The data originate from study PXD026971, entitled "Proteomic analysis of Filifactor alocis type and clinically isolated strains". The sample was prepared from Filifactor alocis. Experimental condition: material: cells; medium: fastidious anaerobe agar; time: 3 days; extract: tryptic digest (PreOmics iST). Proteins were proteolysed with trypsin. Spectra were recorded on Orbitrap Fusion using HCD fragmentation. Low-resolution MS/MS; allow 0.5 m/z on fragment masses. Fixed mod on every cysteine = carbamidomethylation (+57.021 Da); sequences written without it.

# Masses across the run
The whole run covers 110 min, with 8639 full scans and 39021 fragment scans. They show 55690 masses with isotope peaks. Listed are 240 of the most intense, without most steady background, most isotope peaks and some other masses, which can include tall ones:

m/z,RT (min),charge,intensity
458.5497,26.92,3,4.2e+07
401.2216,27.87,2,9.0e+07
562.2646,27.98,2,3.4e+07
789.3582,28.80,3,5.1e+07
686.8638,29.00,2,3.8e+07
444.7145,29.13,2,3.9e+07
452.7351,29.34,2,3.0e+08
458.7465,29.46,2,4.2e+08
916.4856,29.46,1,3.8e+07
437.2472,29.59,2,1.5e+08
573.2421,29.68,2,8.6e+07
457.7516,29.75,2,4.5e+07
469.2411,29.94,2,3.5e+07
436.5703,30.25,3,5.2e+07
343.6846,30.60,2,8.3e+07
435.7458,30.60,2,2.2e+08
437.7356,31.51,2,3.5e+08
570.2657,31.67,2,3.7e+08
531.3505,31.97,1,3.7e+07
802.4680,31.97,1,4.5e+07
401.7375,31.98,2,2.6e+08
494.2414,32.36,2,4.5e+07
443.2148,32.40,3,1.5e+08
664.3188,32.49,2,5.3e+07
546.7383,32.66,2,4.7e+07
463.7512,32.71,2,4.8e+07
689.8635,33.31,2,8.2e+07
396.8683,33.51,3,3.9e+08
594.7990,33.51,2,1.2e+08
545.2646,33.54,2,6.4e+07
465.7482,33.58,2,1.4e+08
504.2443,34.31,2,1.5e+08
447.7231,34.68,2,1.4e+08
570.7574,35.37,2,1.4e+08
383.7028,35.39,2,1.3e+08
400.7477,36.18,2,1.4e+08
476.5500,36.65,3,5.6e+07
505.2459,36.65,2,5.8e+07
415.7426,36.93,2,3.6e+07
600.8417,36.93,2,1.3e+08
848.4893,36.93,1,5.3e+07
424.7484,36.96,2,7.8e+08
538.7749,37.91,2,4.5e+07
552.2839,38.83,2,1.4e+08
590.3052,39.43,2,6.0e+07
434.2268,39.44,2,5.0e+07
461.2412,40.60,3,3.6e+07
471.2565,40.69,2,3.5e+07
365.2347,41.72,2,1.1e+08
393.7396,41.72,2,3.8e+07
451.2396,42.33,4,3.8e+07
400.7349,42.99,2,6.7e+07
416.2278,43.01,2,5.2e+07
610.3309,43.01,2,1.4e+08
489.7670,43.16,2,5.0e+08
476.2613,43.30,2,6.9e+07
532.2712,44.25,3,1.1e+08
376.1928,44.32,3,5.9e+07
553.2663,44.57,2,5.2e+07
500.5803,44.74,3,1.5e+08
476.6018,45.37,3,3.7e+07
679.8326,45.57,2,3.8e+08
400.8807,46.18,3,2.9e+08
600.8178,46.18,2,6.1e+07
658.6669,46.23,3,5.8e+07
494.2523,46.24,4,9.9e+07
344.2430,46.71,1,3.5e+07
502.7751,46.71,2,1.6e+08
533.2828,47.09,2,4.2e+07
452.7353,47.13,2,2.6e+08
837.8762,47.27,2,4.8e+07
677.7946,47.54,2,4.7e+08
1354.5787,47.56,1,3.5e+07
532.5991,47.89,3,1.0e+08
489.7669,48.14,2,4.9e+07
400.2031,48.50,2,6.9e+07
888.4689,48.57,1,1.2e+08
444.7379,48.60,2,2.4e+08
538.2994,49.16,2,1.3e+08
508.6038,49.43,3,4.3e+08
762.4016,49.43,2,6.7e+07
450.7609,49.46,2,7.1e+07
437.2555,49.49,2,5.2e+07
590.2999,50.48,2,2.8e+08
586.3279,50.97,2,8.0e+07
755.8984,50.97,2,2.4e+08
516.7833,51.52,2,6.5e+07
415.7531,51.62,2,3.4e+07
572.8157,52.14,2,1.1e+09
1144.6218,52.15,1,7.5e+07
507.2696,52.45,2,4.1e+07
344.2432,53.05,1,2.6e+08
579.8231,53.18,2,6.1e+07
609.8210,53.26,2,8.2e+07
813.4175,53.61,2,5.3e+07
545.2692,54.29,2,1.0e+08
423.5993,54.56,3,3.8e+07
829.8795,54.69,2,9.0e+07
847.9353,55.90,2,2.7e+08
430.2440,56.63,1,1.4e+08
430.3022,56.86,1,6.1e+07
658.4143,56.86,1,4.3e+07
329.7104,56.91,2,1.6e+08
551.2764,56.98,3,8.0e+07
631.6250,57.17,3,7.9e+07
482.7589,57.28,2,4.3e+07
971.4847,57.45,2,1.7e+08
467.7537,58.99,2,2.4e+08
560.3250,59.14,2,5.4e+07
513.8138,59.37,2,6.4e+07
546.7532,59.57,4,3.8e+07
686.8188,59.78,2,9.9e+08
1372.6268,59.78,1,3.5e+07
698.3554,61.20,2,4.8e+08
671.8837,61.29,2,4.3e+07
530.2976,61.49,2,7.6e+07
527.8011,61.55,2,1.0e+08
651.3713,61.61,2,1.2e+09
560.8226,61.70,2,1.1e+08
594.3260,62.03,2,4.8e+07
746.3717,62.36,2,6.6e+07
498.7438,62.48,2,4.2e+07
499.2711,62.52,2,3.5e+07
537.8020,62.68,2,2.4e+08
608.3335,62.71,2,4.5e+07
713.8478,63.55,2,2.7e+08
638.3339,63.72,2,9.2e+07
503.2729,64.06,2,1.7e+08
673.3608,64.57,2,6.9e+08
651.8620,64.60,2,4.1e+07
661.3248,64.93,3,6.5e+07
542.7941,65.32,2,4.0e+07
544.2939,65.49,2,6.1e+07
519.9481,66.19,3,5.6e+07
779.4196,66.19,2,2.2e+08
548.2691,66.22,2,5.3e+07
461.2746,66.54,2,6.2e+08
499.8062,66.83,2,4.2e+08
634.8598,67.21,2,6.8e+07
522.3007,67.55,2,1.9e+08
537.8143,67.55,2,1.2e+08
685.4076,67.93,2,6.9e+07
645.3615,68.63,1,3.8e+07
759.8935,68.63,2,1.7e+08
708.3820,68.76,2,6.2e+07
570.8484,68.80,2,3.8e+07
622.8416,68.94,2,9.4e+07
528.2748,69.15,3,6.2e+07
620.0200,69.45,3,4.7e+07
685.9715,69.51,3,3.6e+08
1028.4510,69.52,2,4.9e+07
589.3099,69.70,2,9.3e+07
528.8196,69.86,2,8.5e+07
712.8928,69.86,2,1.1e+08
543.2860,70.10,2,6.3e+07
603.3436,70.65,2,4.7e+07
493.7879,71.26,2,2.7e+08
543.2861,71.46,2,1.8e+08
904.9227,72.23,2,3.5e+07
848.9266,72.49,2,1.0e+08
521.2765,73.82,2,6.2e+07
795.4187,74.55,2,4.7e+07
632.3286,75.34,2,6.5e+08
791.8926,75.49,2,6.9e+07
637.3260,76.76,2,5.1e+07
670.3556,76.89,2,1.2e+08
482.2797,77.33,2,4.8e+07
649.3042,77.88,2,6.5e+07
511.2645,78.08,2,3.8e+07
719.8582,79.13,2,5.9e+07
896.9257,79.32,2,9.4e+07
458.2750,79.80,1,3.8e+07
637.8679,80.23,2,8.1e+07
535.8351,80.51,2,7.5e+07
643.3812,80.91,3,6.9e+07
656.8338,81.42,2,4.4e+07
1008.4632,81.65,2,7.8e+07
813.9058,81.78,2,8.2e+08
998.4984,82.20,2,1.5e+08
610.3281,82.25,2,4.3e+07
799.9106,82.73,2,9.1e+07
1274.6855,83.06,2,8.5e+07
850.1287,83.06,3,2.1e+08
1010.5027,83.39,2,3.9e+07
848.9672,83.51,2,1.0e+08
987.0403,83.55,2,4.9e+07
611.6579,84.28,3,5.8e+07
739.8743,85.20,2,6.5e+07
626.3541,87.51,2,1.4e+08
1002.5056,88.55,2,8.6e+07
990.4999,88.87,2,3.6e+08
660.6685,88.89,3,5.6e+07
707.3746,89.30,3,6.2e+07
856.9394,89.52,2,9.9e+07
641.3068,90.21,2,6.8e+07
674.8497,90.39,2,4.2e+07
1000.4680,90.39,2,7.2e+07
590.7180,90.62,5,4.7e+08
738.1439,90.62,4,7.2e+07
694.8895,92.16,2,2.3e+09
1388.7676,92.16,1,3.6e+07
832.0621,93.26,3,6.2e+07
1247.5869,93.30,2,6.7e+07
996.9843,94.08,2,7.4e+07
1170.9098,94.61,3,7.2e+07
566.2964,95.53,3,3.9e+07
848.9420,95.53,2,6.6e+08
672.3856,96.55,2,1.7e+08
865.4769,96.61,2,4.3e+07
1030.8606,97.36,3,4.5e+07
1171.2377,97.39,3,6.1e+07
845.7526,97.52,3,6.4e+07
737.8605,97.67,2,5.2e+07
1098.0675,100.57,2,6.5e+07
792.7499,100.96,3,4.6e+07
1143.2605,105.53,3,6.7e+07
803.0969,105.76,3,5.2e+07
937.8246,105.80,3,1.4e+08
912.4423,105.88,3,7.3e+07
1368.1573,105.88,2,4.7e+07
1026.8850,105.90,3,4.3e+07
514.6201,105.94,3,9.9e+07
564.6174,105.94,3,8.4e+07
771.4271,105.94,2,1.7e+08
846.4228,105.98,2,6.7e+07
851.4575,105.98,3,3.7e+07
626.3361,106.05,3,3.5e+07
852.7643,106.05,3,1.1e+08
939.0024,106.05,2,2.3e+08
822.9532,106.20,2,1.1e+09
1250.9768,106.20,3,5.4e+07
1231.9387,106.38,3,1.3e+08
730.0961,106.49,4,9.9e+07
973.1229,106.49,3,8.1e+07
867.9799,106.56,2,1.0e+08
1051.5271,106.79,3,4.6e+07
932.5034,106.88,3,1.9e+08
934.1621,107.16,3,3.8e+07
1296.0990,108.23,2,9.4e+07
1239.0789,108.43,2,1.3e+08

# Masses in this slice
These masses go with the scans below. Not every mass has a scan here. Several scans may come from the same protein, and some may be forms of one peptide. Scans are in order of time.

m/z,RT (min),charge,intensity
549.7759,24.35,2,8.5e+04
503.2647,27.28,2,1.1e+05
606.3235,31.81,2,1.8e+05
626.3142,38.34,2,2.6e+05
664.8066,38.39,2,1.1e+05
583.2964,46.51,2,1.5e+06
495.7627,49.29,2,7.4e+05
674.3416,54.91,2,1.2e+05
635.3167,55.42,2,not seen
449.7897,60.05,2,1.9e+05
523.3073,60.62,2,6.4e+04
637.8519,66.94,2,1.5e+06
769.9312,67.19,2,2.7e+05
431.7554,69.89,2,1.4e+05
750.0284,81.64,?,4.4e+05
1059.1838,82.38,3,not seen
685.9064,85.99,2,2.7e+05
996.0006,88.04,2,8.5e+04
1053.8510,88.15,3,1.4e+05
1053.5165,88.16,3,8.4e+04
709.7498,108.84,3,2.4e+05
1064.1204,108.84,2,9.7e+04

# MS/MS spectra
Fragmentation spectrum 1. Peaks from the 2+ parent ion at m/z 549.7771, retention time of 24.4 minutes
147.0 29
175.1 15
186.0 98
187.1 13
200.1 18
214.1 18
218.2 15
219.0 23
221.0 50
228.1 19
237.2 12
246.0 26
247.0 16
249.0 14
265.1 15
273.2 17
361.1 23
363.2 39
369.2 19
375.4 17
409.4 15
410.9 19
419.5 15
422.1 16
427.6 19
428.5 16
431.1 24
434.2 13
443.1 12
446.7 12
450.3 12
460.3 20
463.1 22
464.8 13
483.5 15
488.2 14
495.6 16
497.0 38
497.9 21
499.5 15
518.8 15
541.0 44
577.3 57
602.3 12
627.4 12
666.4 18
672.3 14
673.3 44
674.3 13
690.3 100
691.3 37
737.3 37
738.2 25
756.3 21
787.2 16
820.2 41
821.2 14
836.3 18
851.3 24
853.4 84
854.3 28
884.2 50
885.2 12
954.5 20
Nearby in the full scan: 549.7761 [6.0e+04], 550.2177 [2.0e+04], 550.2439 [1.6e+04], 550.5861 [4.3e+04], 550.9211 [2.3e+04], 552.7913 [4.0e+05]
Peptide call: SGTYLNNTTK, probability 85%; alternatively something unlisted, probability 15%
Source protein: Phosphodiester glycosidase domain-containing protein (HMPREF0389_01367, D6GTC9)
Fragment annotation:
147.0 29 y1
175.1 15 ?
186.0 98 ?
187.1 13 ?
200.1 18 ?
214.1 18 ?
218.2 15 ?
219.0 23 ?
221.0 50 ?
228.1 19 b3-H2O
237.2 12 ?
246.0 26 b3
247.0 16 ?
249.0 14 ?
265.1 15 ?
273.2 17 ?
361.1 23 ?
363.2 39 ?
369.2 19 ?
375.4 17 ?
409.4 15 ?
410.9 19 ?
419.5 15 ?
422.1 16 ?
427.6 19 ?
428.5 16 ?
431.1 24 ?
434.2 13 ?
443.1 12 ?
446.7 12 ?
450.3 12 ?
460.3 20 ?
463.1 22 y4
464.8 13 ?
483.5 15 ?
488.2 14 ?
495.6 16 ?
497.0 38 ?
497.9 21 ?
499.5 15 ?
518.8 15 ?
541.0 44 precursor-H2O(2+)
577.3 57 y5
602.3 12 ?
627.4 12 ?
666.4 18 ?
672.3 14 y6-H2O
673.3 44 ?
674.3 13 ?
690.3 100 y6
691.3 37 y6+i
737.3 37 ?
738.2 25 ?
756.3 21 ?
787.2 16 ?
820.2 41 ?
821.2 14 ?
836.3 18 y7-NH3
851.3 24 b8
853.4 84 y7
854.3 28 y7+i
884.2 50 ?
885.2 12 ?
954.5 20 y8

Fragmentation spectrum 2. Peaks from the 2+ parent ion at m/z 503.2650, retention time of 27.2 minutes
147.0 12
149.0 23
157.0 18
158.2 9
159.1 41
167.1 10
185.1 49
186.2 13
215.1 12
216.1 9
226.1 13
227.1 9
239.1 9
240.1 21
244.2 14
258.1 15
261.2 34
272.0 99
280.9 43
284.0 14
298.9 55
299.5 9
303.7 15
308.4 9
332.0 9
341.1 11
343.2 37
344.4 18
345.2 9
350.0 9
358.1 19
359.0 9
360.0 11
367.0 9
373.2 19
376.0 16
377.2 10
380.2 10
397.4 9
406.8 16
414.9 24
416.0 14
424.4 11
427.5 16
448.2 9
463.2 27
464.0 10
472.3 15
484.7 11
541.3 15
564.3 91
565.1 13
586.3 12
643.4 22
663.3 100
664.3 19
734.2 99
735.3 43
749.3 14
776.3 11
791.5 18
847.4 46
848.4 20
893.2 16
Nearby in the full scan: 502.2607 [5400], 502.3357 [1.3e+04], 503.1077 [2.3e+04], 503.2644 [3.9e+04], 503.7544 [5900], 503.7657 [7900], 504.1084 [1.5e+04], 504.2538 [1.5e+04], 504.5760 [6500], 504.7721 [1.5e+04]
Peptide call: SALAVTSDNK, probability 99%
Source protein: Phosphodiester glycosidase domain-containing protein (HMPREF0389_01367, D6GTC9)
Fragment annotation:
147.0 12 y1
149.0 23 ?
157.0 18 ?
158.2 9 ?
159.1 41 b2
167.1 10 ?
185.1 49 ?
186.2 13 ?
215.1 12 ?
216.1 9 ?
226.1 13 ?
227.1 9 ?
239.1 9 ?
240.1 21 ?
244.2 14 a3
258.1 15 ?
261.2 34 y2
272.0 99 b3
280.9 43 ?
284.0 14 ?
298.9 55 ?
299.5 9 ?
303.7 15 ?
308.4 9 ?
332.0 9 ?
341.1 11 ?
343.2 37 b4
344.4 18 ?
345.2 9 ?
350.0 9 ?
358.1 19 ?
359.0 9 ?
360.0 11 ?
367.0 9 ?
373.2 19 ?
376.0 16 ?
377.2 10 ?
380.2 10 ?
397.4 9 ?
406.8 16 ?
414.9 24 ?
416.0 14 ?
424.4 11 y8(2+) or b5-H2O
427.5 16 ?
448.2 9 ?
463.2 27 y4
464.0 10 y4+i
472.3 15 ?
484.7 11 ?
541.3 15 ?
564.3 91 y5
565.1 13 y5+i
586.3 12 ?
643.4 22 ?
663.3 100 y6
664.3 19 y6+i
734.2 99 y7
735.3 43 y7+i
749.3 14 ?
776.3 11 ?
791.5 18 ?
847.4 46 y8
848.4 20 y8+i
893.2 16 ?

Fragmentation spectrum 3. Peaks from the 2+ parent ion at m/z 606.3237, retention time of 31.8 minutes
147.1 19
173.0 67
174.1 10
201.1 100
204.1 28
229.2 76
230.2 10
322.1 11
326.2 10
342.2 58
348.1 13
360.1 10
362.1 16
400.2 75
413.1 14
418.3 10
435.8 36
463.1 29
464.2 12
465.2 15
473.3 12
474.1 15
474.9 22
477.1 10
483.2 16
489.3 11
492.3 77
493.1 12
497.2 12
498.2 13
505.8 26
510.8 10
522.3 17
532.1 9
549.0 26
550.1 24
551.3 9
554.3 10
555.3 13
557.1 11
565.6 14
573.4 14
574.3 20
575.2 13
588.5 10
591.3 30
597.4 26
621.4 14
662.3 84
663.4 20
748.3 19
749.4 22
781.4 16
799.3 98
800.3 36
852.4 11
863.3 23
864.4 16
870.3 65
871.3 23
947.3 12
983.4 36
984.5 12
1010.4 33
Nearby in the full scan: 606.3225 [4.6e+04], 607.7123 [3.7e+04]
Peptide call: DILAHAQTGTGK, probability 99%
Source protein: DEAD/DEAH box helicase (HMPREF0389_00381, D6GS25)
Fragment annotation:
147.1 19 y1
173.0 67 ?
174.1 10 ?
201.1 100 a2
204.1 28 y2
229.2 76 b2
230.2 10 ?
322.1 11 ?
326.2 10 ?
342.2 58 b3
348.1 13 ?
360.1 10 ?
362.1 16 y4
400.2 75 y8(2+)
413.1 14 b4
418.3 10 ?
435.8 36 y9(2+)
463.1 29 y5
464.2 12 y5+i
465.2 15 ?
473.3 12 ?
474.1 15 ?
474.9 22 ?
477.1 10 ?
483.2 16 ?
489.3 11 ?
492.3 77 y10(2+)
493.1 12 ?
497.2 12 ?
498.2 13 ?
505.8 26 ?
510.8 10 ?
522.3 17 a5
532.1 9 b5-H2O
549.0 26 y11(2+)
550.1 24 ?
551.3 9 ?
554.3 10 ?
555.3 13 ?
557.1 11 ?
565.6 14 ?
573.4 14 ?
574.3 20 ?
575.2 13 ?
588.5 10 ?
591.3 30 y6
597.4 26 precursor-H2O(2+)
621.4 14 b6
662.3 84 y7
663.4 20 y7+i
748.3 19 ?
749.4 22 b7
781.4 16 ?
799.3 98 y8
800.3 36 y8+i
852.4 11 y9-H2O
863.3 23 ?
864.4 16 ?
870.3 65 y9
871.3 23 y9+i
947.3 12 ?
983.4 36 y10
984.5 12 y10+i
1010.4 33 ?

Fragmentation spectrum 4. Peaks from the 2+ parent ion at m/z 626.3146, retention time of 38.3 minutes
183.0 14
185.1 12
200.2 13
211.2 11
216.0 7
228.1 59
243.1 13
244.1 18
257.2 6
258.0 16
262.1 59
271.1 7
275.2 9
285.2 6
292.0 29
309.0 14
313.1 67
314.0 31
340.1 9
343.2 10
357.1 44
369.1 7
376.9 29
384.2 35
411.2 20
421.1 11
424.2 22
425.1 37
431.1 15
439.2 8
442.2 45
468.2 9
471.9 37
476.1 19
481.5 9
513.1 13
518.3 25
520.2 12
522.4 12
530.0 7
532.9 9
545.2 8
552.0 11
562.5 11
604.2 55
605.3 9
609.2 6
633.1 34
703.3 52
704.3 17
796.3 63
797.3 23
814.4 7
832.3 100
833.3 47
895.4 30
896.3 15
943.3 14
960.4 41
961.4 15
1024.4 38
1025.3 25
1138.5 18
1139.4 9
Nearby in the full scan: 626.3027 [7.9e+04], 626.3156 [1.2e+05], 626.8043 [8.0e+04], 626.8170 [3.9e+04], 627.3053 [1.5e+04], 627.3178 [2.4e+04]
Peptide call: INEVYDSGVQK, probability 99%
Source protein: Phosphodiester glycosidase domain-containing protein (HMPREF0389_01367, D6GTC9)
Fragment annotation:
183.0 14 ?
185.1 12 ?
200.2 13 a2
211.2 11 ?
216.0 7 ?
228.1 59 b2
243.1 13 ?
244.1 18 ?
257.2 6 y2-H2O
258.0 16 y2-NH3
262.1 59 ?
271.1 7 ?
275.2 9 y2
285.2 6 ?
292.0 29 ?
309.0 14 ?
313.1 67 ?
314.0 31 ?
340.1 9 b3-NH3
343.2 10 ?
357.1 44 b3
369.1 7 ?
376.9 29 ?
384.2 35 ?
411.2 20 ?
421.1 11 ?
424.2 22 ?
425.1 37 ?
431.1 15 y4
439.2 8 b4-NH3
442.2 45 ?
468.2 9 ?
471.9 37 ?
476.1 19 ?
481.5 9 ?
513.1 13 ?
518.3 25 y5
520.2 12 ?
522.4 12 ?
530.0 7 ?
532.9 9 ?
545.2 8 ?
552.0 11 ?
562.5 11 ?
604.2 55 ?
605.3 9 ?
609.2 6 ?
633.1 34 y6
703.3 52 ?
704.3 17 ?
796.3 63 y7
797.3 23 y7+i
814.4 7 ?
832.3 100 ?
833.3 47 ?
895.4 30 y8
896.3 15 y8+i
943.3 14 ?
960.4 41 b9-NH3
961.4 15 b9-NH3+i
1024.4 38 y9
1025.3 25 y9+i
1138.5 18 y10
1139.4 9 y10+i

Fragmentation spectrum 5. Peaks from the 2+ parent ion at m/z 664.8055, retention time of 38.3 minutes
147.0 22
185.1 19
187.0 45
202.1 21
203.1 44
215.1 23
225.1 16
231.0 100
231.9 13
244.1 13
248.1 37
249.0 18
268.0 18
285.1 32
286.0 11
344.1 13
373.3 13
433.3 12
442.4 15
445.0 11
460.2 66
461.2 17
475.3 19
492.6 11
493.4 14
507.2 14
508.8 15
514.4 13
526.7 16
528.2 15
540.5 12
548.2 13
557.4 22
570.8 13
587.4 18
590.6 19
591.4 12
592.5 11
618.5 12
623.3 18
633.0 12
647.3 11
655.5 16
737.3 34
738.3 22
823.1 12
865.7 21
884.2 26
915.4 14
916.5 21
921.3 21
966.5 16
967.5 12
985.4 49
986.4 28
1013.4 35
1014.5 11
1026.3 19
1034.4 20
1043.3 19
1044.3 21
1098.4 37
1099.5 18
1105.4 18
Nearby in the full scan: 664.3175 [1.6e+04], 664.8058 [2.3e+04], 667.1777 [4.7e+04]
Peptide call: TEITM[Oxidation]NYPDTK, probability 99%
Source protein: Phosphodiester glycosidase domain-containing protein (HMPREF0389_01367, D6GTC9)
Fragment annotation:
147.0 22 y1
185.1 19 ?
187.0 45 ?
202.1 21 ?
203.1 44 a2
215.1 23 ?
225.1 16 ?
231.0 100 b2
231.9 13 ?
244.1 13 ?
248.1 37 y2
249.0 18 ?
268.0 18 ?
285.1 32 ?
286.0 11 ?
344.1 13 b3
373.3 13 ?
433.3 12 ?
442.4 15 ?
445.0 11 b4
460.2 66 y4
461.2 17 y4+i
475.3 19 ?
492.6 11 ?
493.4 14 ?
507.2 14 ?
508.8 15 ?
514.4 13 ?
526.7 16 ?
528.2 15 ?
540.5 12 ?
548.2 13 ?
557.4 22 ?
570.8 13 ?
587.4 18 ?
590.6 19 ?
591.4 12 ?
592.5 11 ?
618.5 12 ?
623.3 18 y5
633.0 12 ?
647.3 11 ?
655.5 16 ?
737.3 34 y6
738.3 22 ?
823.1 12 ?
865.7 21 ?
884.2 26 y7
915.4 14 ?
916.5 21 ?
921.3 21 ?
966.5 16 b8
967.5 12 b8+i
985.4 49 y8
986.4 28 y8+i
1013.4 35 ?
1014.5 11 ?
1026.3 19 ?
1034.4 20 ?
1043.3 19 ?
1044.3 21 ?
1098.4 37 y9
1099.5 18 y9+i
1105.4 18 ?

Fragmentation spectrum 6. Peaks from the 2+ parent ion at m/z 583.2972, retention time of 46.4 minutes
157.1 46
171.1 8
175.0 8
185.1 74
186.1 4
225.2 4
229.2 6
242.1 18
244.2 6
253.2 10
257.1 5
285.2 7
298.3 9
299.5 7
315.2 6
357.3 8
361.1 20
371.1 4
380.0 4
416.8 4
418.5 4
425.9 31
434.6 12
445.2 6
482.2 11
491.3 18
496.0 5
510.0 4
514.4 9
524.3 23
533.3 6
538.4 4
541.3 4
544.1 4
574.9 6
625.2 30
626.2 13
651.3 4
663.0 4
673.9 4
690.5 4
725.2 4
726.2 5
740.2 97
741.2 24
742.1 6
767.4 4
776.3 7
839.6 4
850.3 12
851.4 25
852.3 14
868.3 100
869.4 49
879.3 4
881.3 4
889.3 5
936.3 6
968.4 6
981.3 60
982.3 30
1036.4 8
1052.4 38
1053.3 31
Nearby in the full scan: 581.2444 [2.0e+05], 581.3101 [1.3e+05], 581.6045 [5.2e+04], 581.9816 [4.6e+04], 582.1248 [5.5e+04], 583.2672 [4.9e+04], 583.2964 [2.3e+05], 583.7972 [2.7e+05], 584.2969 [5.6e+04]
Peptide call: IAIQDTYGER, probability 99%
Source protein: Acyl-coenzyme A thioesterase THEM4 (HMPREF0389_00727, D6GPV4)
Fragment annotation:
157.1 46 a2
171.1 8 ?
175.0 8 y1
185.1 74 b2
186.1 4 ?
225.2 4 ?
229.2 6 ?
242.1 18 ?
244.2 6 ?
253.2 10 ?
257.1 5 ?
285.2 7 ?
298.3 9 b3
299.5 7 ?
315.2 6 ?
357.3 8 ?
361.1 20 y3
371.1 4 ?
380.0 4 ?
416.8 4 ?
418.5 4 ?
425.9 31 ?
434.6 12 y7(2+)
445.2 6 ?
482.2 11 y8-H2O(2+)
491.3 18 y8(2+)
496.0 5 ?
510.0 4 ?
514.4 9 ?
524.3 23 y4
533.3 6 ?
538.4 4 ?
541.3 4 b5
544.1 4 ?
574.9 6 ?
625.2 30 y5
626.2 13 y5+i
651.3 4 ?
663.0 4 ?
673.9 4 ?
690.5 4 ?
725.2 4 ?
726.2 5 ?
740.2 97 y6
741.2 24 y6+i
742.1 6 ?
767.4 4 ?
776.3 7 ?
839.6 4 ?
850.3 12 y7-H2O
851.4 25 y7-NH3
852.3 14 y7-NH3+i
868.3 100 y7
869.4 49 y7+i
879.3 4 ?
881.3 4 ?
889.3 5 ?
936.3 6 ?
968.4 6 ?
981.3 60 y8
982.3 30 y8+i
1036.4 8 ?
1052.4 38 y9
1053.3 31 y9+i

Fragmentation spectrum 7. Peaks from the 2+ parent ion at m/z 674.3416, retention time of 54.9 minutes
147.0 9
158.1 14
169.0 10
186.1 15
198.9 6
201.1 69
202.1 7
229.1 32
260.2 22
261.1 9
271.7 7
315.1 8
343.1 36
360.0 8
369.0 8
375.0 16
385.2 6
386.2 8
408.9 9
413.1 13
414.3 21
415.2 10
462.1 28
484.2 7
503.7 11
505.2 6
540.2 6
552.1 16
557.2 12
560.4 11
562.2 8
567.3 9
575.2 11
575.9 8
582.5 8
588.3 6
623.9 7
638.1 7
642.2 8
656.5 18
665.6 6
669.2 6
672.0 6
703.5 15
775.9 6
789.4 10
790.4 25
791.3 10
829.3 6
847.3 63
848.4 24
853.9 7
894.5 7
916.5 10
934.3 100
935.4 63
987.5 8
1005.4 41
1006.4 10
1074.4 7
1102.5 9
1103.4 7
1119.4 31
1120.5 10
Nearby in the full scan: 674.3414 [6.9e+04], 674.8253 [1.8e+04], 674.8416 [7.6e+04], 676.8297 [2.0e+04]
Peptide call: DLNASGSQLSDIK, probability 99%
Source protein: Phosphodiester glycosidase domain-containing protein (HMPREF0389_01367, D6GTC9)
Fragment annotation:
147.0 9 y1
158.1 14 ?
169.0 10 ?
186.1 15 ?
198.9 6 ?
201.1 69 a2
202.1 7 ?
229.1 32 b2
260.2 22 y2
261.1 9 ?
271.7 7 ?
315.1 8 a3
343.1 36 b3
360.0 8 ?
369.0 8 ?
375.0 16 y3
385.2 6 ?
386.2 8 a4
408.9 9 ?
413.1 13 ?
414.3 21 b4
415.2 10 ?
462.1 28 y4
484.2 7 b5-NH3
503.7 11 ?
505.2 6 ?
540.2 6 b6-H2O
552.1 16 ?
557.2 12 y5-H2O
560.4 11 y11(2+)
562.2 8 ?
567.3 9 ?
575.2 11 y5
575.9 8 ?
582.5 8 ?
588.3 6 ?
623.9 7 ?
638.1 7 ?
642.2 8 ?
656.5 18 ?
665.6 6 ?
669.2 6 ?
672.0 6 ?
703.5 15 y6
775.9 6 ?
789.4 10 ?
790.4 25 y7
791.3 10 y7+i
829.3 6 y8-H2O
847.3 63 y8
848.4 24 y8+i
853.9 7 ?
894.5 7 ?
916.5 10 ?
934.3 100 y9
935.4 63 y9+i
987.5 8 y10-H2O
1005.4 41 y10
1006.4 10 y10+i
1074.4 7 ?
1102.5 9 y11-NH3
1103.4 7 y11-NH3+i
1119.4 31 y11
1120.5 10 y11+i

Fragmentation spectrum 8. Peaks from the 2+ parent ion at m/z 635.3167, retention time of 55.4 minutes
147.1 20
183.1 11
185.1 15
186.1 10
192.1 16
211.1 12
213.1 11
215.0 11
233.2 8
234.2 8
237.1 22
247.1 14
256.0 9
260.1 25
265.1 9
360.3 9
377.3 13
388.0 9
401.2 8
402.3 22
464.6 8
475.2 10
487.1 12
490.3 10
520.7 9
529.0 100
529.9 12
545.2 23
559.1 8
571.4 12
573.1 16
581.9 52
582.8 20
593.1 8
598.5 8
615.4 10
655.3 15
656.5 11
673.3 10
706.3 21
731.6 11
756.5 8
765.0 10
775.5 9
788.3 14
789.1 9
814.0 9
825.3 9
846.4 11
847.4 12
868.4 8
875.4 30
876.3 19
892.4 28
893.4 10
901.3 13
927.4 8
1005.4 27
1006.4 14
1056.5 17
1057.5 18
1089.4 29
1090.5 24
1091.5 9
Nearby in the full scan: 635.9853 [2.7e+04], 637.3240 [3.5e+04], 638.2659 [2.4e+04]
Peptide call: unassigned

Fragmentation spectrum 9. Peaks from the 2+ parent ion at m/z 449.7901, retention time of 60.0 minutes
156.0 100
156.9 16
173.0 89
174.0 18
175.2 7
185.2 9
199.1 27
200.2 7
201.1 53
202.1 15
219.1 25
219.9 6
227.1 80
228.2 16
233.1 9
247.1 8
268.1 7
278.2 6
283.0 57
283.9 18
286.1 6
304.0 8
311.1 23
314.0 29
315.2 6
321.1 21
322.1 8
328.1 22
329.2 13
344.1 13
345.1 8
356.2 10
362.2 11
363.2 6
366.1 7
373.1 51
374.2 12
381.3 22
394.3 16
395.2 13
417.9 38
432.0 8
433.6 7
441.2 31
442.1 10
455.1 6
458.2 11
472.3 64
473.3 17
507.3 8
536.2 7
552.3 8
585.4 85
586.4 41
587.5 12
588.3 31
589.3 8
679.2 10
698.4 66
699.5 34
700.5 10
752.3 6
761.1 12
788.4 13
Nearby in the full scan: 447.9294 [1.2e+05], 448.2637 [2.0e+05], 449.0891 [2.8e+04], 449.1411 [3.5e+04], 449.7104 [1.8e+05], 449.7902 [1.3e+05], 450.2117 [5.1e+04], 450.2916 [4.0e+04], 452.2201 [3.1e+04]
Peptide call: SLIIVPTR, probability 75%; alternatively something unlisted, probability 25%
Source protein: DEAD/DEAH box helicase (HMPREF0389_00381, D6GS25), if the peptide is right
Fragment annotation:
156.0 100 ?
156.9 16 ?
173.0 89 a2
174.0 18 ?
175.2 7 ?
185.2 9 ?
199.1 27 ?
200.2 7 ?
201.1 53 b2
202.1 15 ?
219.1 25 ?
219.9 6 ?
227.1 80 ?
228.2 16 ?
233.1 9 ?
247.1 8 ?
268.1 7 ?
278.2 6 ?
283.0 57 ?
283.9 18 ?
286.1 6 a3
304.0 8 ?
311.1 23 ?
314.0 29 ?
315.2 6 ?
321.1 21 ?
322.1 8 ?
328.1 22 ?
329.2 13 ?
344.1 13 ?
345.1 8 ?
356.2 10 y3-NH3
362.2 11 ?
363.2 6 ?
366.1 7 ?
373.1 51 y3
374.2 12 y3+i
381.3 22 ?
394.3 16 ?
395.2 13 ?
417.9 38 ?
432.0 8 ?
433.6 7 ?
441.2 31 ?
442.1 10 ?
455.1 6 ?
458.2 11 ?
472.3 64 y4
473.3 17 y4+i
507.3 8 ?
536.2 7 ?
552.3 8 ?
585.4 85 y5
586.4 41 y5+i
587.5 12 ?
588.3 31 ?
589.3 8 ?
679.2 10 ?
698.4 66 y6
699.5 34 y6+i
700.5 10 ?
752.3 6 ?
761.1 12 ?
788.4 13 ?

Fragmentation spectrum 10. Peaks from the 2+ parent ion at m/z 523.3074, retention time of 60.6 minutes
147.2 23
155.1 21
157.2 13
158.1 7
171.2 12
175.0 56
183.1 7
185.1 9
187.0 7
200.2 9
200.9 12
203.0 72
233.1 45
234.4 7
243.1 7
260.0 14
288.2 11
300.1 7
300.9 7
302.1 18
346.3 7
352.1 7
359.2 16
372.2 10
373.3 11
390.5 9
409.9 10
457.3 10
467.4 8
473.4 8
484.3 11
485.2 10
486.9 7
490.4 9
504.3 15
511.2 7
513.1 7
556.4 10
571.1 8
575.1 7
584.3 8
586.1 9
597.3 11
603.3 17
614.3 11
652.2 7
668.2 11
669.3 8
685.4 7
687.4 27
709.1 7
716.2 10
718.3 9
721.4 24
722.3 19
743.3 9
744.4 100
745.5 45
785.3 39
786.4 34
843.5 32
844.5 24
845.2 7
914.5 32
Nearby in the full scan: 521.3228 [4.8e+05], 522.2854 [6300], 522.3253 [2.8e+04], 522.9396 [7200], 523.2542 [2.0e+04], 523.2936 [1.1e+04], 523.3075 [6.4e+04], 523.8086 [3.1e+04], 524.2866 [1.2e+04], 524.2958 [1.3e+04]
Peptide call: MAVGGGSLLIK, probability 99%
Source protein: Phosphodiester glycosidase domain-containing protein (HMPREF0389_01367, D6GTC9)
Fragment annotation:
147.2 23 y1
155.1 21 ?
157.2 13 ?
158.1 7 ?
171.2 12 ?
175.0 56 a2
183.1 7 ?
185.1 9 b2-H2O
187.0 7 ?
200.2 9 ?
200.9 12 ?
203.0 72 b2
233.1 45 ?
234.4 7 ?
243.1 7 y2-NH3
260.0 14 y2
288.2 11 ?
300.1 7 ?
300.9 7 ?
302.1 18 b3
346.3 7 ?
352.1 7 ?
359.2 16 b4
372.2 10 ?
373.3 11 y3
390.5 9 ?
409.9 10 ?
457.3 10 ?
467.4 8 ?
473.4 8 ?
484.3 11 ?
485.2 10 ?
486.9 7 ?
490.4 9 ?
504.3 15 ?
511.2 7 ?
513.1 7 ?
556.4 10 y5-NH3
571.1 8 ?
575.1 7 ?
584.3 8 ?
586.1 9 ?
597.3 11 ?
603.3 17 ?
614.3 11 ?
652.2 7 ?
668.2 11 ?
669.3 8 ?
685.4 7 ?
687.4 27 y7
709.1 7 ?
716.2 10 ?
718.3 9 ?
721.4 24 ?
722.3 19 ?
743.3 9 ?
744.4 100 y8
745.5 45 y8+i
785.3 39 ?
786.4 34 ?
843.5 32 y9
844.5 24 ?
845.2 7 ?
914.5 32 y10

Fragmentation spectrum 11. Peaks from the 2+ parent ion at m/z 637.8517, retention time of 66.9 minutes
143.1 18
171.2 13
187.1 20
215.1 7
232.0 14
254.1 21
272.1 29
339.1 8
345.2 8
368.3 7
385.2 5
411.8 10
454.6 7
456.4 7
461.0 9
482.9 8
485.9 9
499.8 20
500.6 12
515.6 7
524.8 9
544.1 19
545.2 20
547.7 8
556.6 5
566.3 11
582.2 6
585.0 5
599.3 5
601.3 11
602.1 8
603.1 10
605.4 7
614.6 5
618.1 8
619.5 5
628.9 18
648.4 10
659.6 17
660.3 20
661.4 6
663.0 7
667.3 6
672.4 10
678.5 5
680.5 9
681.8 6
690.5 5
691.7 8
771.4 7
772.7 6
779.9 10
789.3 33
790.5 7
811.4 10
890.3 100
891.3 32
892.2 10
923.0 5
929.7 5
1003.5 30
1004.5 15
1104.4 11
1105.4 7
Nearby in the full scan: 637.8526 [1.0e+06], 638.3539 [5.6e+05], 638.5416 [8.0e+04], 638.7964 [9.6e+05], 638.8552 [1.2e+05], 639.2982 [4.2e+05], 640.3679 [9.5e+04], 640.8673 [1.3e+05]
Peptide call: GLTLTEDTVIGR, probability 99%
Source protein: Acyl-coenzyme A thioesterase THEM4 (HMPREF0389_00727, D6GPV4)
Fragment annotation:
143.1 18 a2
171.2 13 b2
187.1 20 ?
215.1 7 y2-NH3
232.0 14 y2
254.1 21 b3-H2O
272.1 29 b3
339.1 8 ?
345.2 8 y3
368.3 7 ?
385.2 5 b4
411.8 10 ?
454.6 7 ?
456.4 7 ?
461.0 9 ?
482.9 8 ?
485.9 9 ?
499.8 20 ?
500.6 12 ?
515.6 7 ?
524.8 9 ?
544.1 19 ?
545.2 20 y5
547.7 8 ?
556.6 5 ?
566.3 11 ?
582.2 6 ?
585.0 5 ?
599.3 5 ?
601.3 11 ?
602.1 8 ?
603.1 10 ?
605.4 7 ?
614.6 5 ?
618.1 8 ?
619.5 5 ?
628.9 18 precursor-H2O(2+)
648.4 10 ?
659.6 17 ?
660.3 20 y6
661.4 6 y6+i
663.0 7 ?
667.3 6 ?
672.4 10 ?
678.5 5 ?
680.5 9 ?
681.8 6 ?
690.5 5 ?
691.7 8 ?
771.4 7 y7-H2O
772.7 6 ?
779.9 10 ?
789.3 33 y7
790.5 7 y7+i
811.4 10 ?
890.3 100 y8
891.3 32 y8+i
892.2 10 ?
923.0 5 ?
929.7 5 ?
1003.5 30 y9
1004.5 15 y9+i
1104.4 11 y10
1105.4 7 y10+i

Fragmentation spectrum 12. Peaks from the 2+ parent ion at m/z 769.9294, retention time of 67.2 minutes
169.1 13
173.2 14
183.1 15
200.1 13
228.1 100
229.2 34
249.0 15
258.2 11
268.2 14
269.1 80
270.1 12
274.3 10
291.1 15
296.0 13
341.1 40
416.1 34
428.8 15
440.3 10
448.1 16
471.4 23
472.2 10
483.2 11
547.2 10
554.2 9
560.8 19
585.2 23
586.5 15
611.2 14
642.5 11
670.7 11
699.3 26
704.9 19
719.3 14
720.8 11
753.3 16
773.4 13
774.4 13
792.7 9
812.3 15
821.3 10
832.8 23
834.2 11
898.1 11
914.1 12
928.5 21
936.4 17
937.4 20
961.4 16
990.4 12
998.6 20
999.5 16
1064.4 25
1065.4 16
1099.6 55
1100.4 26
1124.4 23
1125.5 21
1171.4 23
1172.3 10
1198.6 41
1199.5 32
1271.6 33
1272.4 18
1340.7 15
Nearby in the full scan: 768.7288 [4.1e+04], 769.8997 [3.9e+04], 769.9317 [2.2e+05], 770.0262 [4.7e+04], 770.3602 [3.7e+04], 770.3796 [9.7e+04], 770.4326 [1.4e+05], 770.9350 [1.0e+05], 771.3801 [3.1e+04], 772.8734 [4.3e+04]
Peptide call: INIVTADLNNPNIK, probability 95%
Source protein: Phosphodiester glycosidase domain-containing protein (HMPREF0389_01367, D6GTC9)
Fragment annotation:
169.1 13 ?
173.2 14 ?
183.1 15 ?
200.1 13 a2
228.1 100 b2
229.2 34 ?
249.0 15 ?
258.2 11 ?
268.2 14 ?
269.1 80 ?
270.1 12 ?
274.3 10 ?
291.1 15 ?
296.0 13 ?
341.1 40 b3
416.1 34 ?
428.8 15 ?
440.3 10 b4
448.1 16 ?
471.4 23 y4
472.2 10 ?
483.2 11 ?
547.2 10 ?
554.2 9 ?
560.8 19 ?
585.2 23 y5
586.5 15 ?
611.2 14 ?
642.5 11 ?
670.7 11 ?
699.3 26 y6
704.9 19 ?
719.3 14 ?
720.8 11 ?
753.3 16 ?
773.4 13 ?
774.4 13 ?
792.7 9 ?
812.3 15 y7
821.3 10 ?
832.8 23 ?
834.2 11 ?
898.1 11 ?
914.1 12 ?
928.5 21 ?
936.4 17 b9-H2O
937.4 20 b9-NH3
961.4 16 ?
990.4 12 ?
998.6 20 y9
999.5 16 y9+i
1064.4 25 ?
1065.4 16 ?
1099.6 55 y10
1100.4 26 y10+i
1124.4 23 ?
1125.5 21 ?
1171.4 23 ?
1172.3 10 ?
1198.6 41 y11
1199.5 32 y11+i
1271.6 33 ?
1272.4 18 ?
1340.7 15 ?

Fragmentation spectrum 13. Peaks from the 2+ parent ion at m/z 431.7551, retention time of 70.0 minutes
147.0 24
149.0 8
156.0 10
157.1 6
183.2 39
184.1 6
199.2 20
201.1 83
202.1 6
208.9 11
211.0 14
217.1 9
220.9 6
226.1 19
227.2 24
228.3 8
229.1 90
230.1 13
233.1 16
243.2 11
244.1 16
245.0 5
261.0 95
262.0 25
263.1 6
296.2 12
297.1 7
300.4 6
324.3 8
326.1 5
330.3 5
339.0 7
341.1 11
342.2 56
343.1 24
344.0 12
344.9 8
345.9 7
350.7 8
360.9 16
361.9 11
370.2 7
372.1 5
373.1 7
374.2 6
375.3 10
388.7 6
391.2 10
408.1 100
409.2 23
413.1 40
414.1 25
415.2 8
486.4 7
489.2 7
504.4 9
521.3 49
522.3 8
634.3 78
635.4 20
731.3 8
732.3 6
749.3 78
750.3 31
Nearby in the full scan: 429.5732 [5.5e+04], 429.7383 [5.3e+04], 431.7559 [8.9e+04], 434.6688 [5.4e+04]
Peptide call: LDLLFNK, probability 99%
Source protein: Phosphodiester glycosidase domain-containing protein (HMPREF0389_01367, D6GTC9)
Fragment annotation:
147.0 24 y1
149.0 8 ?
156.0 10 ?
157.1 6 ?
183.2 39 ?
184.1 6 ?
199.2 20 ?
201.1 83 a2
202.1 6 ?
208.9 11 ?
211.0 14 b2-H2O
217.1 9 ?
220.9 6 ?
226.1 19 ?
227.2 24 ?
228.3 8 ?
229.1 90 b2
230.1 13 ?
233.1 16 ?
243.2 11 ?
244.1 16 ?
245.0 5 ?
261.0 95 y2
262.0 25 ?
263.1 6 ?
296.2 12 ?
297.1 7 ?
300.4 6 ?
324.3 8 ?
326.1 5 ?
330.3 5 ?
339.0 7 ?
341.1 11 ?
342.2 56 b3
343.1 24 ?
344.0 12 ?
344.9 8 ?
345.9 7 ?
350.7 8 ?
360.9 16 ?
361.9 11 ?
370.2 7 ?
372.1 5 ?
373.1 7 ?
374.2 6 ?
375.3 10 y6(2+)
388.7 6 ?
391.2 10 ?
408.1 100 y3
409.2 23 y3+i
413.1 40 ?
414.1 25 ?
415.2 8 ?
486.4 7 ?
489.2 7 ?
504.4 9 ?
521.3 49 y4
522.3 8 y4+i
634.3 78 y5
635.4 20 y5+i
731.3 8 y6-H2O
732.3 6 ?
749.3 78 y6
750.3 31 y6+i

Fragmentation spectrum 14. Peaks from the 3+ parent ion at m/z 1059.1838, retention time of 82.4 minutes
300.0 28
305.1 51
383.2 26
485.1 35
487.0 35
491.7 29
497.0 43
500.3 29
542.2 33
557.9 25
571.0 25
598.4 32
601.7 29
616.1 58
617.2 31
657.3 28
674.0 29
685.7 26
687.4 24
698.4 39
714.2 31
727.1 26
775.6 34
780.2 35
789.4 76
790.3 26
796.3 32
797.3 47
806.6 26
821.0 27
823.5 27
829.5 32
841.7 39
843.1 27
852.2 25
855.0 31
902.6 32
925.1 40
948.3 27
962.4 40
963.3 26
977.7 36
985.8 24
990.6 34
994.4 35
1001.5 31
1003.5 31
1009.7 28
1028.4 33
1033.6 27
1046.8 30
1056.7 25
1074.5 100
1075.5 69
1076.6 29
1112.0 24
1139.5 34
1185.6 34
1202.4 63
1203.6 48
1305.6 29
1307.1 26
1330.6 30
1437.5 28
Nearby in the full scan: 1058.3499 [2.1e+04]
Peptide call: TANLQSPTFAM[Oxidation]VTDTYSQQGDIATQAISAK isolated at M+1, probability 85%; alternatively something unlisted, probability 15%
Source protein: Phosphodiester glycosidase domain-containing protein (HMPREF0389_01367, D6GTC9)
Fragment annotation:
300.0 28 ?
305.1 51 y3
383.2 26 b4-NH3
485.1 35 ?
487.0 35 ?
491.7 29 ?
497.0 43 ?
500.3 29 a5 or y10-H2O(2+)
542.2 33 ?
557.9 25 ?
571.0 25 ?
598.4 32 ?
601.7 29 y12(2+)
616.1 58 ?
617.2 31 ?
657.3 28 ?
674.0 29 ?
685.7 26 ?
687.4 24 ?
698.4 39 ?
714.2 31 ?
727.1 26 ?
775.6 34 ?
780.2 35 ?
789.4 76 y8
790.3 26 y8+i
796.3 32 ?
797.3 47 ?
806.6 26 ?
821.0 27 ?
823.5 27 ?
829.5 32 ?
841.7 39 y16(2+)
843.1 27 ?
852.2 25 ?
855.0 31 ?
902.6 32 y9
925.1 40 ?
948.3 27 ?
962.4 40 ?
963.3 26 ?
977.7 36 ?
985.8 24 ?
990.6 34 ?
994.4 35 ?
1001.5 31 ?
1003.5 31 ?
1009.7 28 ?
1028.4 33 ?
1033.6 27 ?
1046.8 30 ?
1056.7 25 ?
1074.5 100 y11
1075.5 69 y11+i
1076.6 29 ?
1112.0 24 ?
1139.5 34 ?
1185.6 34 ?
1202.4 63 y12
1203.6 48 y12+i
1305.6 29 ?
1307.1 26 ?
1330.6 30 y13
1437.5 28 ?

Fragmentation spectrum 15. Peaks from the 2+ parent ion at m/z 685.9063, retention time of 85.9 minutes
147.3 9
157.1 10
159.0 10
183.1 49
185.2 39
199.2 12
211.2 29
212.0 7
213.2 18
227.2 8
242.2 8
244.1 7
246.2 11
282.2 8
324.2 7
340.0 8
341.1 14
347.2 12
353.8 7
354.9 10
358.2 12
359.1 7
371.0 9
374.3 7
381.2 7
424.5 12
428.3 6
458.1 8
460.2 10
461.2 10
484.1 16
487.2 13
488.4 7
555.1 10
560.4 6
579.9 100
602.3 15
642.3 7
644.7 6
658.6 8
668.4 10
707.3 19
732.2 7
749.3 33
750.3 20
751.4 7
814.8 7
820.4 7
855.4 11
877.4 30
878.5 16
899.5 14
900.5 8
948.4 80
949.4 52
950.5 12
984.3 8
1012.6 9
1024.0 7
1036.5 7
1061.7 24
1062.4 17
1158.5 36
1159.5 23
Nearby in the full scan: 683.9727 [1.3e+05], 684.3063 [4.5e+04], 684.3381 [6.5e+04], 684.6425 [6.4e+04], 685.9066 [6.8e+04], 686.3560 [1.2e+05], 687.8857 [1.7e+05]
Peptide call: IVPLAGLFVQGEK, probability 99%
Source protein: Phosphodiester glycosidase domain-containing protein (HMPREF0389_01367, D6GTC9)
Fragment annotation:
147.3 9 y1
157.1 10 ?
159.0 10 ?
183.1 49 ?
185.2 39 a2
199.2 12 ?
211.2 29 ?
212.0 7 ?
213.2 18 b2
227.2 8 ?
242.2 8 ?
244.1 7 ?
246.2 11 ?
282.2 8 a3
324.2 7 ?
340.0 8 ?
341.1 14 ?
347.2 12 ?
353.8 7 ?
354.9 10 ?
358.2 12 ?
359.1 7 ?
371.0 9 ?
374.3 7 ?
381.2 7 ?
424.5 12 ?
428.3 6 ?
458.1 8 ?
460.2 10 ?
461.2 10 ?
484.1 16 ?
487.2 13 ?
488.4 7 ?
555.1 10 ?
560.4 6 y5
579.9 100 y11(2+)
602.3 15 ?
642.3 7 ?
644.7 6 ?
658.6 8 ?
668.4 10 ?
707.3 19 y6
732.2 7 ?
749.3 33 ?
750.3 20 ?
751.4 7 ?
814.8 7 ?
820.4 7 y7
855.4 11 ?
877.4 30 y8
878.5 16 y8+i
899.5 14 ?
900.5 8 ?
948.4 80 y9
949.4 52 y9+i
950.5 12 ?
984.3 8 ?
1012.6 9 ?
1024.0 7 ?
1036.5 7 ?
1061.7 24 y10
1062.4 17 ?
1158.5 36 y11
1159.5 23 y11+i

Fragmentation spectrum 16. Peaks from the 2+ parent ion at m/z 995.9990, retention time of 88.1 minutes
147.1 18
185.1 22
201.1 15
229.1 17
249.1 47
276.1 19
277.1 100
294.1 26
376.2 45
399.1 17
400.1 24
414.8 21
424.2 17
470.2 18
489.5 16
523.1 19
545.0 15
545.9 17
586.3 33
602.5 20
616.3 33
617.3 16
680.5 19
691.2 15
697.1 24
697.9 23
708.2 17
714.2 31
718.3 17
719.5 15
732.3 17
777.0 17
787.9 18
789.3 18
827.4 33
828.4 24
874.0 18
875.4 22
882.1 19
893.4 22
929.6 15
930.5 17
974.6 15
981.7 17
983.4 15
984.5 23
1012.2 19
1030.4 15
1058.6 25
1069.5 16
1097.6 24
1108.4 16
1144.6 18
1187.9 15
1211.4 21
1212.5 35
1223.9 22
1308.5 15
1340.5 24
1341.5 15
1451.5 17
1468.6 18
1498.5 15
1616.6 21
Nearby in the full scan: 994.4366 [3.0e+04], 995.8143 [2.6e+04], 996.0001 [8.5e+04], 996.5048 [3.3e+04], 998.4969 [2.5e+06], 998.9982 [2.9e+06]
Peptide call: YLVFQENNGVLQYEFK, probability 99%
Source protein: Phosphodiester glycosidase domain-containing protein (HMPREF0389_01367, D6GTC9)
Fragment annotation:
147.1 18 y1
185.1 22 ?
201.1 15 ?
229.1 17 ?
249.1 47 a2
276.1 19 y2-H2O
277.1 100 b2
294.1 26 y2
376.2 45 b3
399.1 17 ?
400.1 24 ?
414.8 21 ?
424.2 17 ?
470.2 18 ?
489.5 16 ?
523.1 19 b4
545.0 15 ?
545.9 17 ?
586.3 33 y4
602.5 20 ?
616.3 33 ?
617.3 16 ?
680.5 19 ?
691.2 15 ?
697.1 24 ?
697.9 23 ?
708.2 17 ?
714.2 31 y5
718.3 17 ?
719.5 15 ?
732.3 17 ?
777.0 17 ?
787.9 18 ?
789.3 18 ?
827.4 33 y6
828.4 24 ?
874.0 18 ?
875.4 22 ?
882.1 19 ?
893.4 22 ?
929.6 15 ?
930.5 17 ?
974.6 15 ?
981.7 17 ?
983.4 15 y8
984.5 23 ?
1012.2 19 ?
1030.4 15 ?
1058.6 25 ?
1069.5 16 ?
1097.6 24 y9
1108.4 16 ?
1144.6 18 ?
1187.9 15 ?
1211.4 21 y10
1212.5 35 ?
1223.9 22 ?
1308.5 15 ?
1340.5 24 y11
1341.5 15 y11+i
1451.5 17 ?
1468.6 18 y12
1498.5 15 ?
1616.6 21 ?

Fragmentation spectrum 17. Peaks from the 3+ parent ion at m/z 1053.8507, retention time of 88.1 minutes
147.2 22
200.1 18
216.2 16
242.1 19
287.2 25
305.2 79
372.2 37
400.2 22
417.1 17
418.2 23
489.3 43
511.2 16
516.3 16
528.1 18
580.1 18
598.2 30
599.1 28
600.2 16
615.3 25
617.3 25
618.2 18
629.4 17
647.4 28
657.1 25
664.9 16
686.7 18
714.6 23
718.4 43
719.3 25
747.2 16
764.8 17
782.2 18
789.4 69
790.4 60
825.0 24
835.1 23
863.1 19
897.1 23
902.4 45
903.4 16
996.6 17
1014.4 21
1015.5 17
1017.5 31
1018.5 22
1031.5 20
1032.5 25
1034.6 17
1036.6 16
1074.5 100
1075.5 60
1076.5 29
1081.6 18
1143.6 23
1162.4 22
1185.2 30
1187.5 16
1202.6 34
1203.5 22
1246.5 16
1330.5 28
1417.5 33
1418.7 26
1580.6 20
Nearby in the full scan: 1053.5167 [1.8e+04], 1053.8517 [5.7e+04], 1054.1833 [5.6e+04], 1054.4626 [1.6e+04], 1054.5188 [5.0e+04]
Peptide call: TANLQSPTFAMVTDTYSQQGDIATQAISAK isolated at M+1, probability 99%
Source protein: Phosphodiester glycosidase domain-containing protein (HMPREF0389_01367, D6GTC9)
Fragment annotation:
147.2 22 y1
200.1 18 y2-H2O
216.2 16 ?
242.1 19 ?
287.2 25 b3 or y3-H2O
305.2 79 y3
372.2 37 a4
400.2 22 b4
417.1 17 ?
418.2 23 y4
489.3 43 y5
511.2 16 b5-NH3
516.3 16 b10(2+)
528.1 18 b5
580.1 18 ?
598.2 30 b6-NH3
599.1 28 ?
600.2 16 ?
615.3 25 b6
617.3 25 y6
618.2 18 ?
629.4 17 ?
647.4 28 ?
657.1 25 ?
664.9 16 ?
686.7 18 ?
714.6 23 ?
718.4 43 y7
719.3 25 y7+i
747.2 16 ?
764.8 17 ?
782.2 18 ?
789.4 69 y8
790.4 60 ?
825.0 24 ?
835.1 23 ?
863.1 19 ?
897.1 23 ?
902.4 45 y9
903.4 16 y9+i
996.6 17 ?
1014.4 21 b10-NH3
1015.5 17 b10-NH3+i
1017.5 31 y10
1018.5 22 y10+i
1031.5 20 b10
1032.5 25 ?
1034.6 17 ?
1036.6 16 ?
1074.5 100 y11
1075.5 60 y11+i
1076.5 29 ?
1081.6 18 ?
1143.6 23 ?
1162.4 22 ?
1185.2 30 b22(2+)
1187.5 16 ?
1202.6 34 y12
1203.5 22 y12+i
1246.5 16 ?
1330.5 28 y13
1417.5 33 ?
1418.7 26 ?
1580.6 20 ?

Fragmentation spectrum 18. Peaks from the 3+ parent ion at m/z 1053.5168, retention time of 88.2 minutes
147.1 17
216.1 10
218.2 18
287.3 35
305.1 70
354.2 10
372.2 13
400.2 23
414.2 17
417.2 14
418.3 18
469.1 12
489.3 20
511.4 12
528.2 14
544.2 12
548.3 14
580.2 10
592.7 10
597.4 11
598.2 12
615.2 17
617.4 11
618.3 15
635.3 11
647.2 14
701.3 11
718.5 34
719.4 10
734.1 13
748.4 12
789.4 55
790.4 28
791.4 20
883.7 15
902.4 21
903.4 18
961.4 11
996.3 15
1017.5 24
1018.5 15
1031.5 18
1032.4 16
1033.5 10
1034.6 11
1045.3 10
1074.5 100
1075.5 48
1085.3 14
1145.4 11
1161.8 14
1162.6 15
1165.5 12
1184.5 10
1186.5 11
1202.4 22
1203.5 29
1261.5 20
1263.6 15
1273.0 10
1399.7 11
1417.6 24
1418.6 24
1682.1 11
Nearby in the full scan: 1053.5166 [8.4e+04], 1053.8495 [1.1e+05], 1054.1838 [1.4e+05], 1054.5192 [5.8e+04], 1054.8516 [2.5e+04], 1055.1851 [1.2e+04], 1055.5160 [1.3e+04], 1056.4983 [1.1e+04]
Peptide call: TANLQSPTFAMVTDTYSQQGDIATQAISAK, probability 99%
Source protein: Phosphodiester glycosidase domain-containing protein (HMPREF0389_01367, D6GTC9)
Fragment annotation:
147.1 17 y1
216.1 10 ?
218.2 18 y2
287.3 35 b3
305.1 70 y3
354.2 10 ?
372.2 13 a4
400.2 23 b4
414.2 17 ?
417.2 14 ?
418.3 18 y4
469.1 12 ?
489.3 20 y5
511.4 12 ?
528.2 14 b5
544.2 12 ?
548.3 14 ?
580.2 10 ?
592.7 10 ?
597.4 11 b6-H2O
598.2 12 b6-NH3
615.2 17 b6
617.4 11 y6
618.3 15 ?
635.3 11 ?
647.2 14 ?
701.3 11 y7-NH3
718.5 34 y7
719.4 10 y7+i
734.1 13 ?
748.4 12 ?
789.4 55 y8
790.4 28 y8+i
791.4 20 ?
883.7 15 ?
902.4 21 y9
903.4 18 ?
961.4 11 ?
996.3 15 ?
1017.5 24 y10
1018.5 15 y10+i
1031.5 18 b10
1032.4 16 ?
1033.5 10 ?
1034.6 11 ?
1045.3 10 ?
1074.5 100 y11
1075.5 48 y11+i
1085.3 14 ?
1145.4 11 b11-NH3
1161.8 14 ?
1162.6 15 b11
1165.5 12 ?
1184.5 10 y12-H2O
1186.5 11 ?
1202.4 22 y12
1203.5 29 ?
1261.5 20 b12
1263.6 15 ?
1273.0 10 y24(2+)
1399.7 11 y14-H2O
1417.6 24 y14
1418.6 24 b27-H2O(2+)
1682.1 11 ?

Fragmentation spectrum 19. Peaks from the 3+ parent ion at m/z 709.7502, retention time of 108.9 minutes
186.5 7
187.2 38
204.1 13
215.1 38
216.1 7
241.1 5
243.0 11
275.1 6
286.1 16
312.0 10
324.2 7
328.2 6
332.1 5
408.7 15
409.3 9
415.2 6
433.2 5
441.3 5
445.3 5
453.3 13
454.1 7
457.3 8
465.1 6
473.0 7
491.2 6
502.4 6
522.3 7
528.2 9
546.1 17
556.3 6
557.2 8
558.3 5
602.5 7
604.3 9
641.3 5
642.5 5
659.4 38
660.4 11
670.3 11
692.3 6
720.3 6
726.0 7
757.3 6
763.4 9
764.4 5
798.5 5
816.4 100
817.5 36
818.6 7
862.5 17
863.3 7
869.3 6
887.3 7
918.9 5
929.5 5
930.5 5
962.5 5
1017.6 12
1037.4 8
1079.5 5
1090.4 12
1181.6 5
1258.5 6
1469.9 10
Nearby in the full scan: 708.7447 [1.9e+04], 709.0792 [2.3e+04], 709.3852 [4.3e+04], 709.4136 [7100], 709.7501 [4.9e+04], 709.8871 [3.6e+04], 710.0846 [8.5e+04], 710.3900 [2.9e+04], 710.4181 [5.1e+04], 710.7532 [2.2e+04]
Peptide call: TLAFLIPILESIPDISSGIK, probability 98%
Source protein: DEAD/DEAH box helicase (HMPREF0389_00381, D6GS25)
Fragment annotation:
186.5 7 ?
187.2 38 a2
204.1 13 ?
215.1 38 b2
216.1 7 ?
241.1 5 ?
243.0 11 ?
275.1 6 ?
286.1 16 b3
312.0 10 ?
324.2 7 ?
328.2 6 ?
332.1 5 ?
408.7 15 y8(2+)
409.3 9 ?
415.2 6 b4-H2O
433.2 5 b4
441.3 5 ?
445.3 5 ?
453.3 13 ?
454.1 7 ?
457.3 8 ?
465.1 6 ?
473.0 7 ?
491.2 6 y5
502.4 6 ?
522.3 7 ?
528.2 9 ?
546.1 17 ?
556.3 6 b10(2+)
557.2 8 ?
558.3 5 ?
602.5 7 ?
604.3 9 y6
641.3 5 b6-H2O
642.5 5 ?
659.4 38 b6
660.4 11 b6+i
670.3 11 ?
692.3 6 ?
720.3 6 ?
726.0 7 y14-H2O(2+)
757.3 6 ?
763.4 9 ?
764.4 5 ?
798.5 5 y8-H2O
816.4 100 y8
817.5 36 y8+i
818.6 7 ?
862.5 17 b16(2+)
863.3 7 ?
869.3 6 ?
887.3 7 ?
918.9 5 ?
929.5 5 y9
930.5 5 ?
962.5 5 ?
1017.6 12 ?
1037.4 8 ?
1079.5 5 ?
1090.4 12 ?
1181.6 5 ?
1258.5 6 y12
1469.9 10 ?

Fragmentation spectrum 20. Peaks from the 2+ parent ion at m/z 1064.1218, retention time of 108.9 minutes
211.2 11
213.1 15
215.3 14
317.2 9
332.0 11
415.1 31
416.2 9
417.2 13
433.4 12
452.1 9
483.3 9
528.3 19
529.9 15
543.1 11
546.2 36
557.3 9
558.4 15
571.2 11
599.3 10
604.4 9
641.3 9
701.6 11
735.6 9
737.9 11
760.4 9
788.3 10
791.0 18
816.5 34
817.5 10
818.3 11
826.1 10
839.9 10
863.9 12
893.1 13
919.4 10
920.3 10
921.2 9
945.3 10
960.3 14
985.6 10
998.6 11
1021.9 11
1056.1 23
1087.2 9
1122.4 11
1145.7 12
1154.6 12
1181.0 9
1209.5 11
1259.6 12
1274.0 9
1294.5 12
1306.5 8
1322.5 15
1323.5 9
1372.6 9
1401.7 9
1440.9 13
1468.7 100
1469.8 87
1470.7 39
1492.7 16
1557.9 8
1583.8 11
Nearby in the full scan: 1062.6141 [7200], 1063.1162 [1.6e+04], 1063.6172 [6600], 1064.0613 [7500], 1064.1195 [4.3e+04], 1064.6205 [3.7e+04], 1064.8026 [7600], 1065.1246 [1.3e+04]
The same neutral mass as scan 19, in a different charge state and at about the same time. Shared peaks include scan 19's b2, b4, y6 and y8.
Peptide call: TLAFLIPILESIPDISSGIK, probability 90%
Source protein: DEAD/DEAH box helicase (HMPREF0389_00381, D6GS25)
Fragment annotation:
211.2 11 ?
213.1 15 ?
215.3 14 b2
317.2 9 y3
332.0 11 ?
415.1 31 b4-H2O
416.2 9 b4-H2O+i
417.2 13 ?
433.4 12 b4
452.1 9 ?
483.3 9 ?
528.3 19 b5-H2O
529.9 15 ?
543.1 11 ?
546.2 36 b5
557.3 9 ?
558.4 15 ?
571.2 11 ?
599.3 10 ?
604.4 9 y6
641.3 9 ?
701.6 11 ?
735.6 9 ?
737.9 11 ?
760.4 9 ?
788.3 10 ?
791.0 18 ?
816.5 34 y8
817.5 10 y8+i
818.3 11 ?
826.1 10 ?
839.9 10 ?
863.9 12 ?
893.1 13 ?
919.4 10 ?
920.3 10 ?
921.2 9 ?
945.3 10 ?
960.3 14 ?
985.6 10 ?
998.6 11 y10-H2O
1021.9 11 ?
1056.1 23 ?
1087.2 9 ?
1122.4 11 ?
1145.7 12 y11
1154.6 12 ?
1181.0 9 ?
1209.5 11 ?
1259.6 12 ?
1274.0 9 ?
1294.5 12 ?
1306.5 8 ?
1322.5 15 ?
1323.5 9 ?
1372.6 9 ?
1401.7 9 ?
1440.9 13 ?
1468.7 100 y14
1469.8 87 y14+i
1470.7 39 ?
1492.7 16 ?
1557.9 8 ?
1583.8 11 ?

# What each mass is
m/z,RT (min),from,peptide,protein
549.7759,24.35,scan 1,SGTYLNNTTK,Phosphodiester glycosidase domain-containing protein (D6GTC9)
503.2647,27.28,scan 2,SALAVTSDNK,Phosphodiester glycosidase domain-containing protein (D6GTC9)
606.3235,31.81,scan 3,DILAHAQTGTGK,DEAD/DEAH box helicase (D6GS25)
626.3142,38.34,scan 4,INEVYDSGVQK,Phosphodiester glycosidase domain-containing protein (D6GTC9)
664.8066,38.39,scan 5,TEITM[Oxidation]NYPDTK,Phosphodiester glycosidase domain-containing protein (D6GTC9)
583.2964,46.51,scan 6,IAIQDTYGER,Acyl-coenzyme A thioesterase THEM4 (D6GPV4)
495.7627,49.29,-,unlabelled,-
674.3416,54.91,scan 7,DLNASGSQLSDIK,Phosphodiester glycosidase domain-containing protein (D6GTC9)
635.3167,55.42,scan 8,unlabelled,-
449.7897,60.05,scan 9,SLIIVPTR (uncertain),"DEAD/DEAH box helicase (D6GS25), if the peptide is right"
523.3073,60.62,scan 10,MAVGGGSLLIK,Phosphodiester glycosidase domain-containing protein (D6GTC9)
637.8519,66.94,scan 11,GLTLTEDTVIGR,Acyl-coenzyme A thioesterase THEM4 (D6GPV4)
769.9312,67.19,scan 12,INIVTADLNNPNIK,Phosphodiester glycosidase domain-containing protein (D6GTC9)
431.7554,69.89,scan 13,LDLLFNK,Phosphodiester glycosidase domain-containing protein (D6GTC9)
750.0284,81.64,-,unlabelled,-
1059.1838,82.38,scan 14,TANLQSPTFAM[Oxidation]VTDTYSQQGDIATQAISAK isolated at M+1,Phosphodiester glycosidase domain-containing protein (D6GTC9)
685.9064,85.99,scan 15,IVPLAGLFVQGEK,Phosphodiester glycosidase domain-containing protein (D6GTC9)
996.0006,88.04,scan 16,YLVFQENNGVLQYEFK,Phosphodiester glycosidase domain-containing protein (D6GTC9)
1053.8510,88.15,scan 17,TANLQSPTFAMVTDTYSQQGDIATQAISAK isolated at M+1,Phosphodiester glycosidase domain-containing protein (D6GTC9)
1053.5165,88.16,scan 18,TANLQSPTFAMVTDTYSQQGDIATQAISAK,Phosphodiester glycosidase domain-containing protein (D6GTC9)
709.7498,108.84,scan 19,TLAFLIPILESIPDISSGIK,DEAD/DEAH box helicase (D6GS25)
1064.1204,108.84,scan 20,TLAFLIPILESIPDISSGIK,DEAD/DEAH box helicase (D6GS25)

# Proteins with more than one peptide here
- Scans 1, 2, 4, 5, 7, 10, 12, 13, 14, 15, 16, 17 and 18: 11 peptides of Phosphodiester glycosidase domain-containing protein (HMPREF0389_01367, D6GTC9). These scans cover residues 47-78, 153-162, 255-276, 294-303, 384-396, 468-497 and 623-651 of its 655 residues.
- Scans 3, 19 and 20: 2 peptides of DEAD/DEAH box helicase (HMPREF0389_00381, D6GS25). These scans cover residues 40-71 of its 381 residues. Scan 9 may belong here too.
- Scans 6 and 11: 2 peptides of Acyl-coenzyme A thioesterase THEM4 (HMPREF0389_00727, D6GPV4). These scans cover residues 8-17 and 89-100 of its 161 residues.